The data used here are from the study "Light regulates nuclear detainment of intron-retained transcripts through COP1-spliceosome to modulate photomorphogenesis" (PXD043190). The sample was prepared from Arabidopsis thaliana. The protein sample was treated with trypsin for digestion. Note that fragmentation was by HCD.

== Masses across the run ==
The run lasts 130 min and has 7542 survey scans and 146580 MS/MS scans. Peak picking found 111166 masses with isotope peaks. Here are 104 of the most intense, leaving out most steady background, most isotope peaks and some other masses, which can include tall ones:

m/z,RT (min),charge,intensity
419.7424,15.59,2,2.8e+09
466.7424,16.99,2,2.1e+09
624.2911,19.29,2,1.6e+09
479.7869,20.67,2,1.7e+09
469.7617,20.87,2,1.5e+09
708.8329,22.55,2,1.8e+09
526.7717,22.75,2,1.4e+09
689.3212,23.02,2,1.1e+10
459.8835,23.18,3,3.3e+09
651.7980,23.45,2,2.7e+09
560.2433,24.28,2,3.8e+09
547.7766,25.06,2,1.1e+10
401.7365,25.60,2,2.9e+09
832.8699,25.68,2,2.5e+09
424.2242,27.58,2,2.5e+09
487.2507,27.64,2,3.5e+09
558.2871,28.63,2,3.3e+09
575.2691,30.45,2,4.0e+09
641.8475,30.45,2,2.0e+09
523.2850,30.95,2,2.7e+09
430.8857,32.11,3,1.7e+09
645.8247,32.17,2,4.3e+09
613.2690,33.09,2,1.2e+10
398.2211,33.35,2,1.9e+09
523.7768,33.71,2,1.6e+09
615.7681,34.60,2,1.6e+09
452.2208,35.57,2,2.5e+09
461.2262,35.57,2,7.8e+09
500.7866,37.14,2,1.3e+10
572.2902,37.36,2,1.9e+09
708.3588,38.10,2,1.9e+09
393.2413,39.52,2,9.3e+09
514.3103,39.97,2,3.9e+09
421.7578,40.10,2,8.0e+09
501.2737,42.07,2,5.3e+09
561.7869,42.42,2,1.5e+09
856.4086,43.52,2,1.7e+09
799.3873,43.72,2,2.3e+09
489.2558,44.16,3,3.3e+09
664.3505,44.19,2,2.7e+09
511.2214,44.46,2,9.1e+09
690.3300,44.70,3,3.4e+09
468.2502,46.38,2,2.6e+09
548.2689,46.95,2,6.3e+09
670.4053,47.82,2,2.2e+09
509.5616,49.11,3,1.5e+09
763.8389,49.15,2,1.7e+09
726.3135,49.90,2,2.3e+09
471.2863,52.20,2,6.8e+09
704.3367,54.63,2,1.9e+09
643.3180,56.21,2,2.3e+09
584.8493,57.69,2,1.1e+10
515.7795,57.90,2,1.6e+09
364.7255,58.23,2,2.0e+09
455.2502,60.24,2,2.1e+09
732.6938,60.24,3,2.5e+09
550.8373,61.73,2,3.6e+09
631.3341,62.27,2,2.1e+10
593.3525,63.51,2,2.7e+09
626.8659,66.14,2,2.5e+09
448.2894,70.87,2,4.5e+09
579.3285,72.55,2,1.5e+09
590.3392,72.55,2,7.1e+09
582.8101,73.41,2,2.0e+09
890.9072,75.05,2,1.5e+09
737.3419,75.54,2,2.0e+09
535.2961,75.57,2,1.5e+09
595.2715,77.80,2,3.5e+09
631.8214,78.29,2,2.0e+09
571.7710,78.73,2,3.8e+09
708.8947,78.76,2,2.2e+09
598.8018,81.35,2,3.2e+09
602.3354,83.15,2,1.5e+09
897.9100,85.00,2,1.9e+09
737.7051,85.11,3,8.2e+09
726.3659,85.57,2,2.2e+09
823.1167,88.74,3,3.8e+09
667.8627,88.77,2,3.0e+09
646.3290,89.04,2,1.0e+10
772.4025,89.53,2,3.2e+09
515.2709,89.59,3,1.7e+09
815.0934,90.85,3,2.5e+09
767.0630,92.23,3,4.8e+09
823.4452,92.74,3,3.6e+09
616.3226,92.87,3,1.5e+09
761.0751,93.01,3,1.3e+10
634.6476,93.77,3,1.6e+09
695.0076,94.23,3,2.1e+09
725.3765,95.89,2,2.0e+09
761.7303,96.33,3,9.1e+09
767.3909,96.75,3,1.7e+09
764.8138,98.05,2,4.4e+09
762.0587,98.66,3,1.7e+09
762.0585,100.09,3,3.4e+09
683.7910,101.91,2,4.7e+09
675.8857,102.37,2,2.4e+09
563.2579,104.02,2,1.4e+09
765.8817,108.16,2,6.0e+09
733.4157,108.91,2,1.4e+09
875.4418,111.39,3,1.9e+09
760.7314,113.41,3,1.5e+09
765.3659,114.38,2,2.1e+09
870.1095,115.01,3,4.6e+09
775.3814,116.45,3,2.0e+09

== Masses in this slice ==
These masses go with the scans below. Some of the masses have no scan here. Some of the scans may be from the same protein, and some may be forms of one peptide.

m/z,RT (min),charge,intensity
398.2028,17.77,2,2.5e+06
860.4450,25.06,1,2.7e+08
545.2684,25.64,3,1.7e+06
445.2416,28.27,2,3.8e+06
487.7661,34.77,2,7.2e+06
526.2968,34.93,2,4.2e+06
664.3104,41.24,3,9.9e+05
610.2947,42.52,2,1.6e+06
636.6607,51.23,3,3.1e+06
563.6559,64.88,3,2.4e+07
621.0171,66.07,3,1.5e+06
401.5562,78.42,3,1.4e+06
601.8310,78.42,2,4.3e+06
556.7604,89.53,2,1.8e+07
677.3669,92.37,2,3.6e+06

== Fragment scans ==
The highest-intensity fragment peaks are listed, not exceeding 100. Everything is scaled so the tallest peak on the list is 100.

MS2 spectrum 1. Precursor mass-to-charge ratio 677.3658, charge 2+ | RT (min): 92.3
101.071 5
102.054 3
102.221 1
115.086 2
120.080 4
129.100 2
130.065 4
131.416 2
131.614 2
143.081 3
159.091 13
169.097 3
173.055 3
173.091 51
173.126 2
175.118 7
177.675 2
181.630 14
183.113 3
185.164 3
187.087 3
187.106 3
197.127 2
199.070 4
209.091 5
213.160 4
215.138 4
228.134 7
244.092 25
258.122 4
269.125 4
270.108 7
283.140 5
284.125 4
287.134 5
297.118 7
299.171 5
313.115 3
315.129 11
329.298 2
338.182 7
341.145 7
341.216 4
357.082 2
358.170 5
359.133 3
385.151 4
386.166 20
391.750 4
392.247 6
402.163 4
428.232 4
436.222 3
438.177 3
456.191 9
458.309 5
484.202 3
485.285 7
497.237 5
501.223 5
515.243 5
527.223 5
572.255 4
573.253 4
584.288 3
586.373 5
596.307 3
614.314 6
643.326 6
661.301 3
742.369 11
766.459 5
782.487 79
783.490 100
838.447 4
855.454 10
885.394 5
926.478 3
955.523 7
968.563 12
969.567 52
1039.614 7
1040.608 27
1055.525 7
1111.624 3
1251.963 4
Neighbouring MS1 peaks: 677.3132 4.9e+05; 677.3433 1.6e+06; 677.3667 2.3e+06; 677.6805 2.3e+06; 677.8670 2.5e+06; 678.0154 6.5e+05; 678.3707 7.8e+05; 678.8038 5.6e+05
Assigned peaks:
- 782.49: y(7)
- 244.09: b(3)
- 386.17: b(5)
- 159.09: immonium W
- 968.56: y(8)
- 315.13: b(4)
- 1039.61: y(9)
- 175.12: y(1)
- 297.12: b(4)-18
- 358.17: a(5)
- 586.37: y(5)
- 287.13: a(4)
- 101.07: immonium Q
- 458.31: y(4)
- 299.17: QGL internal
- 391.75: y(7)^2+
- 572.26: b(6)
- 173.06: b(2)
Shortlist:
#1 GDAAAWPVQGLIR [0.99]
From: NADH dehydrogenase [ubiquinone] flavoprotein 1, mitochondrial (At5g08530, Q9FNN5)

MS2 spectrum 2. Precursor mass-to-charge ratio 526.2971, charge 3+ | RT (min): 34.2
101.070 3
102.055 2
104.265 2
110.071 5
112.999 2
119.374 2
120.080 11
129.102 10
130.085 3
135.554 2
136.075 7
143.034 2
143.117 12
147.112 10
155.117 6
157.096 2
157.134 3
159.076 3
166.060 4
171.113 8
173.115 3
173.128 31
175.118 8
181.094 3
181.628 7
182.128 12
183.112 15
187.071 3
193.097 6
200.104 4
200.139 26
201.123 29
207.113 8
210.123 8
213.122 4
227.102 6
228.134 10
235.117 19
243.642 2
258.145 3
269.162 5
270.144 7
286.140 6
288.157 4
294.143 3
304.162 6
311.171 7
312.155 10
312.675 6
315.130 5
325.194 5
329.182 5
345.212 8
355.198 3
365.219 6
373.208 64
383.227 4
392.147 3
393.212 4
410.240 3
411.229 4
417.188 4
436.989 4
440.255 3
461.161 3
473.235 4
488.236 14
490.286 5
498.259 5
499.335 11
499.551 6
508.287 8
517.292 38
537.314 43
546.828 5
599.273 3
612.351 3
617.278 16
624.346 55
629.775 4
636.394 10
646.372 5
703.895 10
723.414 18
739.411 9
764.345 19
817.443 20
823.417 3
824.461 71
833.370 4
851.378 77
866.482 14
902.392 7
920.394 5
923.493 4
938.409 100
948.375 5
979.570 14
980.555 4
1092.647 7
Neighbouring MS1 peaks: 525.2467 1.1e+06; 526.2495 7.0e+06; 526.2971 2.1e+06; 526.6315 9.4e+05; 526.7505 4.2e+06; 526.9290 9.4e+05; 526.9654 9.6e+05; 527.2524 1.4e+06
Assigned peaks:
- 979.57: y(8)
- 866.48: y(7)
- 143.12: a(2)
- 499.34: y(4)
- 636.39: y(5)
- 703.90: y(12)^2+
- 739.41: y(13)^2+
- 171.11: b(2)
- 175.12: y(1)
- 1092.65: y(9)
- 286.14: b(3)
- 546.83: y(9)^2+
- 110.07: immonium H
- 646.37: y(11)^2+
- 490.29: y(8)^2+
- 923.49: b(9)-18
- 383.23: y(6)^2+
- 101.07: immonium Q
- 258.15: a(3)
- 102.06: immonium E
Shortlist:
#1 VADAQIITEHPVKR [0.90]
From: Pyrophosphate--fructose 6-phosphate 1-phosphotransferase subunit alpha 2 (PFP-ALPHA2, Q9C9K3)

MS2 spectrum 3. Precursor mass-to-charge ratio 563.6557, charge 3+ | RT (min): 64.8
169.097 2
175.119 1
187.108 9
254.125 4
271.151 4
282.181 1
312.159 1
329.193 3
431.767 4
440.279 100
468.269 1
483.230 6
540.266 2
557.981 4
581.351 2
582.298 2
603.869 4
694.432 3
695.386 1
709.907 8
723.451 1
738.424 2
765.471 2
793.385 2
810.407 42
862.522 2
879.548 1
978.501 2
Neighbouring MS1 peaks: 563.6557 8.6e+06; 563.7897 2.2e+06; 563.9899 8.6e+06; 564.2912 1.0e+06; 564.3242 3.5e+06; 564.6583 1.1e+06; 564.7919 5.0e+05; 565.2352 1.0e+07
Assigned peaks:
- 440.28: y(8)^2+
- 810.41: b(7)
- 709.91: y(13)^2+
- 483.23: b(4)
- 557.98: precursor-17^3+
- 603.87: y(11)^2+
- 431.77: y(8)-17^2+
- 254.13: b(2)-17
- 271.15: b(2)
- 329.19: y(3)
- 694.43: y(6)-17
- 582.30: b(5)
- 581.35: y(5)-17
- 765.47: y(7)-17
- 862.52: y(8)-17
- 169.10: PA internal
- 540.27: PDVLD internal
- 793.39: b(7)-17
- 978.50: b(9)
- 879.55: y(8)
- 695.39: b(6)
- 175.12: y(1)
- 468.27: y(4)-17
- 282.18: PAL internal
Shortlist:
#1 NRPDVLDPALLRPGR [0.99]
From: 26S proteasome regulatory subunit 10B homolog A (RPT4A, Q9SEI3) (or a close relative)

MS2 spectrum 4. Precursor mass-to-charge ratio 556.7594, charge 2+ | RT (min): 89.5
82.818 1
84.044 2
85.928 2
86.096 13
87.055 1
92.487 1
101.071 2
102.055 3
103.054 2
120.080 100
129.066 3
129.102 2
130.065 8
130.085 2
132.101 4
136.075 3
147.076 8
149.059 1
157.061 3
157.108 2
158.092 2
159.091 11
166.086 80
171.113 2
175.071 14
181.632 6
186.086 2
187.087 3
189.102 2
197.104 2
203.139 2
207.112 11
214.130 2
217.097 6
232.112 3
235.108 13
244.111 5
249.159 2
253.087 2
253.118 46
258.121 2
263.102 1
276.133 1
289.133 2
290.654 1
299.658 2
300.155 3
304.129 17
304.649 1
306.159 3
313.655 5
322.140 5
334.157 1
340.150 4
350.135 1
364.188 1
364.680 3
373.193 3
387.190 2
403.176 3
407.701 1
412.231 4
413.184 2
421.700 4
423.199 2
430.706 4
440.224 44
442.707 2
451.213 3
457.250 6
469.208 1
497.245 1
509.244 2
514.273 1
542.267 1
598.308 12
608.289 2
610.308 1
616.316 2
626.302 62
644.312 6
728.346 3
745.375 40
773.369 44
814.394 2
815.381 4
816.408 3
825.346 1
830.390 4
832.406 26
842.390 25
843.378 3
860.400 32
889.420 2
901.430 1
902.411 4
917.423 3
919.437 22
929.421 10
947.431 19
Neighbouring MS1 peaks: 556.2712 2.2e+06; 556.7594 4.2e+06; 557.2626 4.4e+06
Assigned peaks:
- 120.08: immonium F
- 166.09: y(1)
- 626.30: b(5)
- 253.12: y(2)
- 773.37: b(6)
- 440.22: b(4)
- 745.38: a(6)
- 860.40: b(7)
- 832.41: a(7)
- 842.39: b(7)-18
- 919.44: a(8)
- 947.43: b(8)
- 175.07: SS internal
- 235.11: y(2)-18
- 598.31: a(5)
- 159.09: immonium W
- 929.42: b(8)-18
- 147.08: SS-28 internal
- 313.66: b(5)^2+
- 322.14: y(3)-18
- 412.23: a(4)
- 421.70: b(7)-18^2+
- 430.71: b(7)^2+
- 340.15: y(3)
- 157.06: SS-18 internal
- 102.06: immonium E
- 843.38: b(7)-17
- 84.04: immonium E-18
- 423.20: b(4)-17
- 387.19: b(6)^2+
- 197.10: b(2)-17
- 413.18: PEW internal
- 214.13: b(2)
- 608.29: b(5)-18
- 304.65: b(5)-18^2+
- 469.21: y(4)-18
Shortlist:
#1 RGPEWFSSF [0.99]
From: NADH dehydrogenase [ubiquinone] flavoprotein 1, mitochondrial (At5g08530, Q9FNN5)

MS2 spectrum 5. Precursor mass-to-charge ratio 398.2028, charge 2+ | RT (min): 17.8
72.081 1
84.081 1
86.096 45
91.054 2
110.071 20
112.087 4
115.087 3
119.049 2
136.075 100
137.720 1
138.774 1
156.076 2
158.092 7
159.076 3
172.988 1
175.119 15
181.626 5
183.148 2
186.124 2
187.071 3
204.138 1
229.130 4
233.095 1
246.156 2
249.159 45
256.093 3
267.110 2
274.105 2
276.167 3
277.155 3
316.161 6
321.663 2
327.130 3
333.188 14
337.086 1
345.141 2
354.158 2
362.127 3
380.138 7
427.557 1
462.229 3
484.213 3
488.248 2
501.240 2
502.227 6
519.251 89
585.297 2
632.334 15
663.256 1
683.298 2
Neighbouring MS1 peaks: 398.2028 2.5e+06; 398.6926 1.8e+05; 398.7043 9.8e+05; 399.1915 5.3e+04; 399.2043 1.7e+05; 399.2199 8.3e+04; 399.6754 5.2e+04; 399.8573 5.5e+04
Assigned peaks:
- 136.08: immonium Y
- 519.25: y(5)
- 249.16: a(2)
- 86.10: immonium L/I
- 632.33: y(6)
- 175.12: y(1)
- 333.19: y(3)
- 158.09: y(1)-17
- 502.23: y(5)-17
- 316.16: b(3)-18
- 229.13: y(2)-17
- 112.09: immonium R-17
- 159.08: SA internal
- 277.16: b(2)
- 187.07: GE internal
- 462.23: y(4)
- 256.09: GES-18 internal
- 274.11: GES internal
- 501.24: y(5)-18
- 246.16: y(2)
- 345.14: GESA internal
Shortlist:
#1 YIGESAR [0.95]
From: 26S proteasome regulatory subunit 10B homolog A (RPT4A, Q9SEI3) (or a close relative)

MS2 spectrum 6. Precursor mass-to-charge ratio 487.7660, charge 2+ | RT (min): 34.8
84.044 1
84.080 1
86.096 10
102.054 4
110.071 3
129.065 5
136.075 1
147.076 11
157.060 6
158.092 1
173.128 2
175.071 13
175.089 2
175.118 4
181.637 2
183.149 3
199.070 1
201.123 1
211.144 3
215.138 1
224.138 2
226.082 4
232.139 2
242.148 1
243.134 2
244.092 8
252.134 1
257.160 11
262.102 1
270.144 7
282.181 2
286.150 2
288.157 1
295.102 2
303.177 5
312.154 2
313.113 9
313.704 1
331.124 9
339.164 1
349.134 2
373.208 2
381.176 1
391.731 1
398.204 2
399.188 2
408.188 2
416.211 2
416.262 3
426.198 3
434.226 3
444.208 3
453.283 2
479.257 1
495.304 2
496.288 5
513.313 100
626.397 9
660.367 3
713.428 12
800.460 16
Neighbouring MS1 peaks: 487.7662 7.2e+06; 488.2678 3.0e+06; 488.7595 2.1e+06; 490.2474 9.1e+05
Assigned peaks:
- 513.31: y(5)
- 800.46: y(8)
- 175.07: b(2)
- 713.43: y(7)
- 257.16: y(5)^2+
- 147.08: a(2)
- 86.10: immonium L/I
- 626.40: y(6)
- 331.12: b(4)-18
- 244.09: b(3)-18
- 157.06: b(2)-18
- 129.07: AG internal
- 303.18: y(3)
- 496.29: y(5)-17
- 175.12: y(1)
- 211.14: LP internal
- 444.21: b(5)-18
- 183.15: LP-28 internal
- 416.26: y(4)
- 173.13: SL-28 internal
- 282.18: PLA internal
- 232.14: y(2)
- 286.15: y(3)-17
- 349.13: b(4)
- 201.12: SL internal
- 262.10: b(3)
- 391.73: y(8)-18^2+
- 242.15: LAG internal
- 158.09: y(1)-17
- 479.26: precursor-17^2+
- 313.70: y(6)^2+
Shortlist:
#1 SSSSLPLAGR [0.99]
From: hypothetical protein (AT9943_LOCUS15448, A0A7G2EWV0)

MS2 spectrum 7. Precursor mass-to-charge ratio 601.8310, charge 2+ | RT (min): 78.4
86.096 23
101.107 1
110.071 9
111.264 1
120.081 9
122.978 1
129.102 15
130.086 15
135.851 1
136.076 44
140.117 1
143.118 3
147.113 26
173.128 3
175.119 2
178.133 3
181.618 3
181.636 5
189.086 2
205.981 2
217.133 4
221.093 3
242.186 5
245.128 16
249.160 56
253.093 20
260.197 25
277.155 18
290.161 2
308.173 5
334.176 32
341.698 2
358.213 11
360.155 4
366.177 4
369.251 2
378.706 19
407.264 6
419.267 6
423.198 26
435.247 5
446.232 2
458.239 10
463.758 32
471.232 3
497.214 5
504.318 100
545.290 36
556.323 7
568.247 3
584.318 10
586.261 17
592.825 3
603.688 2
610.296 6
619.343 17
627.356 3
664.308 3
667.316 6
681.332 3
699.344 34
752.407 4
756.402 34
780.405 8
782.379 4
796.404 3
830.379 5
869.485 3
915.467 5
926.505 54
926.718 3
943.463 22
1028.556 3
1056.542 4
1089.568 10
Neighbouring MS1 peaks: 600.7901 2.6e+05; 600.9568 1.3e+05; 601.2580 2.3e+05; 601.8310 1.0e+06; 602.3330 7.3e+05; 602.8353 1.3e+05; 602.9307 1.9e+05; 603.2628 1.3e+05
Assigned peaks:
- 504.32: y(4)
- 249.16: a(2)
- 926.51: y(8)
- 136.08: immonium Y
- 545.29: y(9)^2+
- 756.40: y(6)
- 699.34: b(6)
- 334.18: b(3)
- 463.76: y(8)^2+
- 423.20: GLHD internal
- 147.11: y(1)
- 260.20: y(2)
- 86.10: immonium L/I
- 943.46: b(8)
- 253.09: HD internal
- 378.71: y(6)^2+
- 277.16: b(2)
- 619.34: y(5)
- 245.13: PF internal
- 129.10: y(1)-18
- 130.09: y(1)-17
- 358.21: PFL internal
- 584.32: b(5)
- 1089.57: y(9)
- 120.08: immonium F
- 110.07: immonium H
- 556.32: a(5)
- 407.26: y(3)
- 915.47: a(8)
- 435.25: y(7)^2+
- 242.19: y(2)-18
- 497.21: HDPF internal
- 308.17: GLH internal
- 1056.54: b(9)
- 360.16: DPF internal
- 366.18: LHD internal
- 217.13: PF-28 internal
- 869.49: y(7)
- 1028.56: a(9)
- 681.33: b(6)-18
- 796.40: b(7)
- 471.23: YGLH internal
- 221.09: YG internal
- 592.83: precursor-18^2+
- 101.11: immonium K
Shortlist:
#1 LYGLHDPFLK [0.99]
From: NADH dehydrogenase [ubiquinone] flavoprotein 1, mitochondrial (At5g08530, Q9FNN5)

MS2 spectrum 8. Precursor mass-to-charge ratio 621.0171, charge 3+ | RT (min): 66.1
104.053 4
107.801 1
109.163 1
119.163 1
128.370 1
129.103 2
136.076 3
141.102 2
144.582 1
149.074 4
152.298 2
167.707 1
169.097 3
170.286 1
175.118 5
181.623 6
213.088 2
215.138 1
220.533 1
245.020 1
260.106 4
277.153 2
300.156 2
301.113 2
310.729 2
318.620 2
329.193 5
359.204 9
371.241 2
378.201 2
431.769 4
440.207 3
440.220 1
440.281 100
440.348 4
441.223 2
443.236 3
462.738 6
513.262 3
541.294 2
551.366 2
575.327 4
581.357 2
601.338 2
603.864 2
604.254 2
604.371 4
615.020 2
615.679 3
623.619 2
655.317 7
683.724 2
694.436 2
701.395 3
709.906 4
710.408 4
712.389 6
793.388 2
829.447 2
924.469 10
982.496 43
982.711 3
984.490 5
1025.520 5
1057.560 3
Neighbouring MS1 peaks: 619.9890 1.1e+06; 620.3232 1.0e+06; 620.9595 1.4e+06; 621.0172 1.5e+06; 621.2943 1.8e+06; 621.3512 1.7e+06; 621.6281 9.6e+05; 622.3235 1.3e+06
Relative to scan 3, this peptide measures about 172.08 Da heavier. Shared peaks include scan 3's y(1), y(3), y(8)^2+, y(11)^2+ and y(13)^2+. Moved by the same mass: that scan's b(2) to 443.24 (b(4) here), b(4) to 655.32 (b(6) here), b(7) to 982.50 (b(9) here).
Assigned peaks:
- 440.28: y(8)^2+
- 982.50: b(9)
- 655.32: b(6)
- 329.19: y(3)
- 175.12: y(1)
- 710.41: y(13)^2+ M+1
- 709.91: y(13)^2+
- 431.77: y(8)-17^2+
- 443.24: b(4)
- 169.10: PA internal
- 701.40: y(13)-17^2+
- 615.02: precursor-18^3+
- 213.09: PD internal
- 551.37: PALLR internal
- 603.86: y(11)^2+
- 694.44: y(6)-17
- 141.10: PA-28 internal
- 581.36: y(5)-17
Shortlist:
#1 ATNRPDVLDPALLRPGR [0.85]
From: 26S proteasome regulatory subunit 10B homolog A (RPT4A, Q9SEI3) (or a close relative)

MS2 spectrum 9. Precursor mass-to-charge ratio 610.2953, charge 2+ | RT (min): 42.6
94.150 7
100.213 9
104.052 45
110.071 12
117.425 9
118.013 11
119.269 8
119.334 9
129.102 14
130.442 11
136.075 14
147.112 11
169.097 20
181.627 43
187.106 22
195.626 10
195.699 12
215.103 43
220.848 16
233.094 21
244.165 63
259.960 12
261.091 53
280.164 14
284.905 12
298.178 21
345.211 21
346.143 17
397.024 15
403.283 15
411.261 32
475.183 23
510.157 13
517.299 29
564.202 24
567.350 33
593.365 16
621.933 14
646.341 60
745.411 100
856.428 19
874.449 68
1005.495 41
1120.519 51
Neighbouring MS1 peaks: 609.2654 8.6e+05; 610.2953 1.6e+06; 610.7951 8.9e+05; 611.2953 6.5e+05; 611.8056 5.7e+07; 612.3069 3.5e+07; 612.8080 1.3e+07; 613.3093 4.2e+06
Assigned peaks:
- 745.41: y(7)
- 874.45: y(8)
- 244.17: y(2)
- 646.34: y(6)
- 261.09: ME internal
- 1120.52: y(10)
- 104.05: immonium M
- 215.10: b(2)
- 1005.50: y(9)
- 517.30: y(5)
- 475.18: b(4)
- 187.11: a(2)
- 345.21: y(3)
- 233.09: ME-28 internal
- 346.14: b(3)
- 129.10: y(1)-18
- 147.11: y(1)
Shortlist:
#1 VDMEVETATPK [0.99]
From: Protein EMBRYO DEFECTIVE 514 (EMB514, Q8L557)

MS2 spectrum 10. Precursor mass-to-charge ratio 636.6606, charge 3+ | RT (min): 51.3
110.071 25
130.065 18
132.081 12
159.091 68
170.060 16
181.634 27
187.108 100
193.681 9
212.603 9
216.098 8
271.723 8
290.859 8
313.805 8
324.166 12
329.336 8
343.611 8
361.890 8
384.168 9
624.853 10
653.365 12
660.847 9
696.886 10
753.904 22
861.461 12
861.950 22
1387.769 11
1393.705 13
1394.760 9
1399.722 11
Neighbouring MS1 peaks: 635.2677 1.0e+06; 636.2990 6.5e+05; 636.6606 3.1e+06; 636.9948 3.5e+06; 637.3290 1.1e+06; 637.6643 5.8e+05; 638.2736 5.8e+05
Assigned peaks:
- 187.11: y(2)
- 159.09: immonium W
- 110.07: immonium H
- 753.90: y(15)^2+
- 653.37: y(13)^2+
- 861.46: y(17)^2+
- 324.17: y(3)
- 624.85: y(12)^2+
- 696.89: y(14)^2+
- 384.17: b(3)-18
- 216.10: SQ internal
Shortlist:
#1 WSQNSGSTTIGRPVIHPA [0.90]
From: Pyrophosphate--fructose 6-phosphate 1-phosphotransferase subunit alpha 2 (PFP-ALPHA2, Q9C9K3)

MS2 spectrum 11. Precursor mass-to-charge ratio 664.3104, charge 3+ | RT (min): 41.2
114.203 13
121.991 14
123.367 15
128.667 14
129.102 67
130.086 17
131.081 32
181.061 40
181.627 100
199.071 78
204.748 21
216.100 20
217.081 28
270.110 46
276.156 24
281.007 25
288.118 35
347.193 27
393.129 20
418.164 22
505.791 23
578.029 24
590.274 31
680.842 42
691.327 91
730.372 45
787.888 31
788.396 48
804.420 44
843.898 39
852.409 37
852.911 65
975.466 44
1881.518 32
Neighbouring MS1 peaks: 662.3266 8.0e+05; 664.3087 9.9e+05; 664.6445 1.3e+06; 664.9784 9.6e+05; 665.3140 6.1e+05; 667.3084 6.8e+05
Assigned peaks:
- 691.33: y(6)
- 199.07: b(2)-18
- 129.10: y(1)-18
- 852.91: y(15)^2+ M+1
- 788.40: y(14)^2+ M+1
- 270.11: b(3)-18
- 730.37: y(13)^2+
- 975.47: y(9)
- 804.42: y(7)
- 680.84: y(12)^2+
- 843.90: y(15)-17^2+
- 852.41: y(15)^2+
- 288.12: b(3)
- 590.27: y(5)
- 787.89: y(14)^2+
- 217.08: b(2)
- 347.19: y(3)
- 276.16: y(2)
- 216.10: TN internal
- 130.09: y(1)-17
Shortlist:
#1 (ac)-SSAEDVKEQGNLTNEAEK [0.99]
From: AT5G64130 protein (MHJ24.11, A8MS32)

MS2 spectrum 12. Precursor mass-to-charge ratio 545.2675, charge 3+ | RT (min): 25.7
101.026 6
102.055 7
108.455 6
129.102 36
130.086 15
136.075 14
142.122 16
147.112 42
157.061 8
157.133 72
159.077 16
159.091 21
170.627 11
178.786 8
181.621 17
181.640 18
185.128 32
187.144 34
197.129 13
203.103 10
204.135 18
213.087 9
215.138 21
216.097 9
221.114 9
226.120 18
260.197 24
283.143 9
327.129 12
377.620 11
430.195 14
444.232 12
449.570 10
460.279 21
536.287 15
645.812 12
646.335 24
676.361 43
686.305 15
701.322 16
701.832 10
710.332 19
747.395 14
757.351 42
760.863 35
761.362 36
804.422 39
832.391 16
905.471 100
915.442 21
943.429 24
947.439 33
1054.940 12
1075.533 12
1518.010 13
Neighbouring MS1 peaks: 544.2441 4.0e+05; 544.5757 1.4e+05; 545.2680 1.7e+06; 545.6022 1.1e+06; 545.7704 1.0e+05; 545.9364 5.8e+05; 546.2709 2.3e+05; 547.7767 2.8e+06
Assigned peaks:
- 147.11: y(1)
- 761.36: y(7)
- 129.10: y(1)-18
- 760.86: y(14)^2+
- 187.14: a(2)
- 947.44: y(9)
- 646.34: y(6)
- 260.20: y(2)
- 460.28: y(4)
- 215.14: b(2)
- 710.33: y(13)^2+
- 832.39: y(8)
- 701.32: y(13)-18^2+
- 130.09: y(1)-17
- 430.20: KDAD internal
- 197.13: b(2)-18
- 1075.53: y(10)
- 645.81: y(12)^2+
- 701.83: y(13)-17^2+
- 102.06: immonium E
Shortlist:
#1 LTETNKDADADAEIK [0.99]
From: hypothetical protein (At3g24570, A0A7G2ERS1)

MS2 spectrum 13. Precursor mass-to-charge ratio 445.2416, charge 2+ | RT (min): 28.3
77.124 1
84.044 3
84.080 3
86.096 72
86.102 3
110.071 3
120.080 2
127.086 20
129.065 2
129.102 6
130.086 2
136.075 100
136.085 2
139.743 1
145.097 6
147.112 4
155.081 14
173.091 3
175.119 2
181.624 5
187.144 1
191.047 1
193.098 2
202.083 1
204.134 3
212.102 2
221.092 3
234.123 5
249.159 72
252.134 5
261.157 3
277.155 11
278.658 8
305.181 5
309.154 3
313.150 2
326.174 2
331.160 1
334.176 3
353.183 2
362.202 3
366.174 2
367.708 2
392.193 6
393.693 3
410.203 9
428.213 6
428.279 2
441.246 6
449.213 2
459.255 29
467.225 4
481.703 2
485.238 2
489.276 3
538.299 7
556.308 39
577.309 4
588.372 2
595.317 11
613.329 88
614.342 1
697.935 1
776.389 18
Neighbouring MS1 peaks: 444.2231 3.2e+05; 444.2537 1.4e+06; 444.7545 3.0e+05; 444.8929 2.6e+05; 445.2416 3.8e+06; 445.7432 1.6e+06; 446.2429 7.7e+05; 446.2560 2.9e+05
Assigned peaks:
- 136.08: immonium Y
- 613.33: y(7)
- 249.16: a(2)
- 86.10: immonium L/I
- 556.31: y(6)
- 459.26: y(5)
- 127.09: GP-28 internal
- 776.39: y(8)
- 155.08: GP internal
- 595.32: y(7)-18
- 277.16: b(2)
- 410.20: PPGTG internal
- 278.66: y(6)^2+
- 538.30: y(6)-18
- 441.25: y(5)-18
- 129.10: y(1)-18
- 252.13: GPP internal
- 305.18: y(3)
- 147.11: y(1)
- 204.13: y(2)
- 334.18: b(3)
- 84.08: immonium K-17
- 173.09: y(4)-17^2+
- 362.20: y(4)
- 309.15: GPPG internal
- 221.09: YG internal
- 353.18: PPGT internal
- 193.10: YG-28 internal
- 313.15: PGTG internal
- 130.09: y(1)-17
Shortlist:
#1 LYGPPGTGK [0.99]
From: 26S proteasome regulatory subunit 10B homolog A (RPT4A, Q9SEI3) (or a close relative)

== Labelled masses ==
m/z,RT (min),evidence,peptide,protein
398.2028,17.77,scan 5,YIGESAR,RPT4A (or a close relative)
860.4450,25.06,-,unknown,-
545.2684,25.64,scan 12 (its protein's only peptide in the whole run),LTETNKDADADAEIK,hypothetical protein (A0A7G2ERS1) (rests on one peptide)
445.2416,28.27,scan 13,LYGPPGTGK,RPT4A (or a close relative)
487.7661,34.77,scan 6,SSSSLPLAGR,hypothetical protein (A0A7G2EWV0)
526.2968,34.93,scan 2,VADAQIITEHPVKR,PFP-ALPHA2
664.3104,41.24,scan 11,(ac)-SSAEDVKEQGNLTNEAEK,MHJ24.11
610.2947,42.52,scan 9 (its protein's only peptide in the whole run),VDMEVETATPK,EMB514 (rests on one peptide)
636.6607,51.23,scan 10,WSQNSGSTTIGRPVIHPA,PFP-ALPHA2
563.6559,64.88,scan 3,NRPDVLDPALLRPGR,RPT4A (or a close relative)
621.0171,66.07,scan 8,ATNRPDVLDPALLRPGR,RPT4A (or a close relative)
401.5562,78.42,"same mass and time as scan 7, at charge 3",LYGLHDPFLK,At5g08530
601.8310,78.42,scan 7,LYGLHDPFLK,At5g08530
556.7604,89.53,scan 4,RGPEWFSSF,At5g08530
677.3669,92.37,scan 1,GDAAAWPVQGLIR,At5g08530

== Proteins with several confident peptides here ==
- Scans 1, 4 and 7: 3 peptides of NADH dehydrogenase [ubiquinone] flavoprotein 1, mitochondrial (At5g08530, Q9FNN5). These scans cover residues 68-77, 280-288 and 451-463 of its 486 residues.
- Scans 2 and 10: 2 peptides of Pyrophosphate--fructose 6-phosphate 1-phosphotransferase subunit alpha 2 (PFP-ALPHA2, Q9C9K3). These scans cover residues 75-88 and 493-510 of its 617 residues.
- Scans 3, 5, 8 and 13: 4 peptides of 26S proteasome regulatory subunit 10B homolog A (RPT4A, Q9SEI3). These scans cover residues 178-186, 213-219 and 284-300 of its 399 residues. Each could also come from a close relative.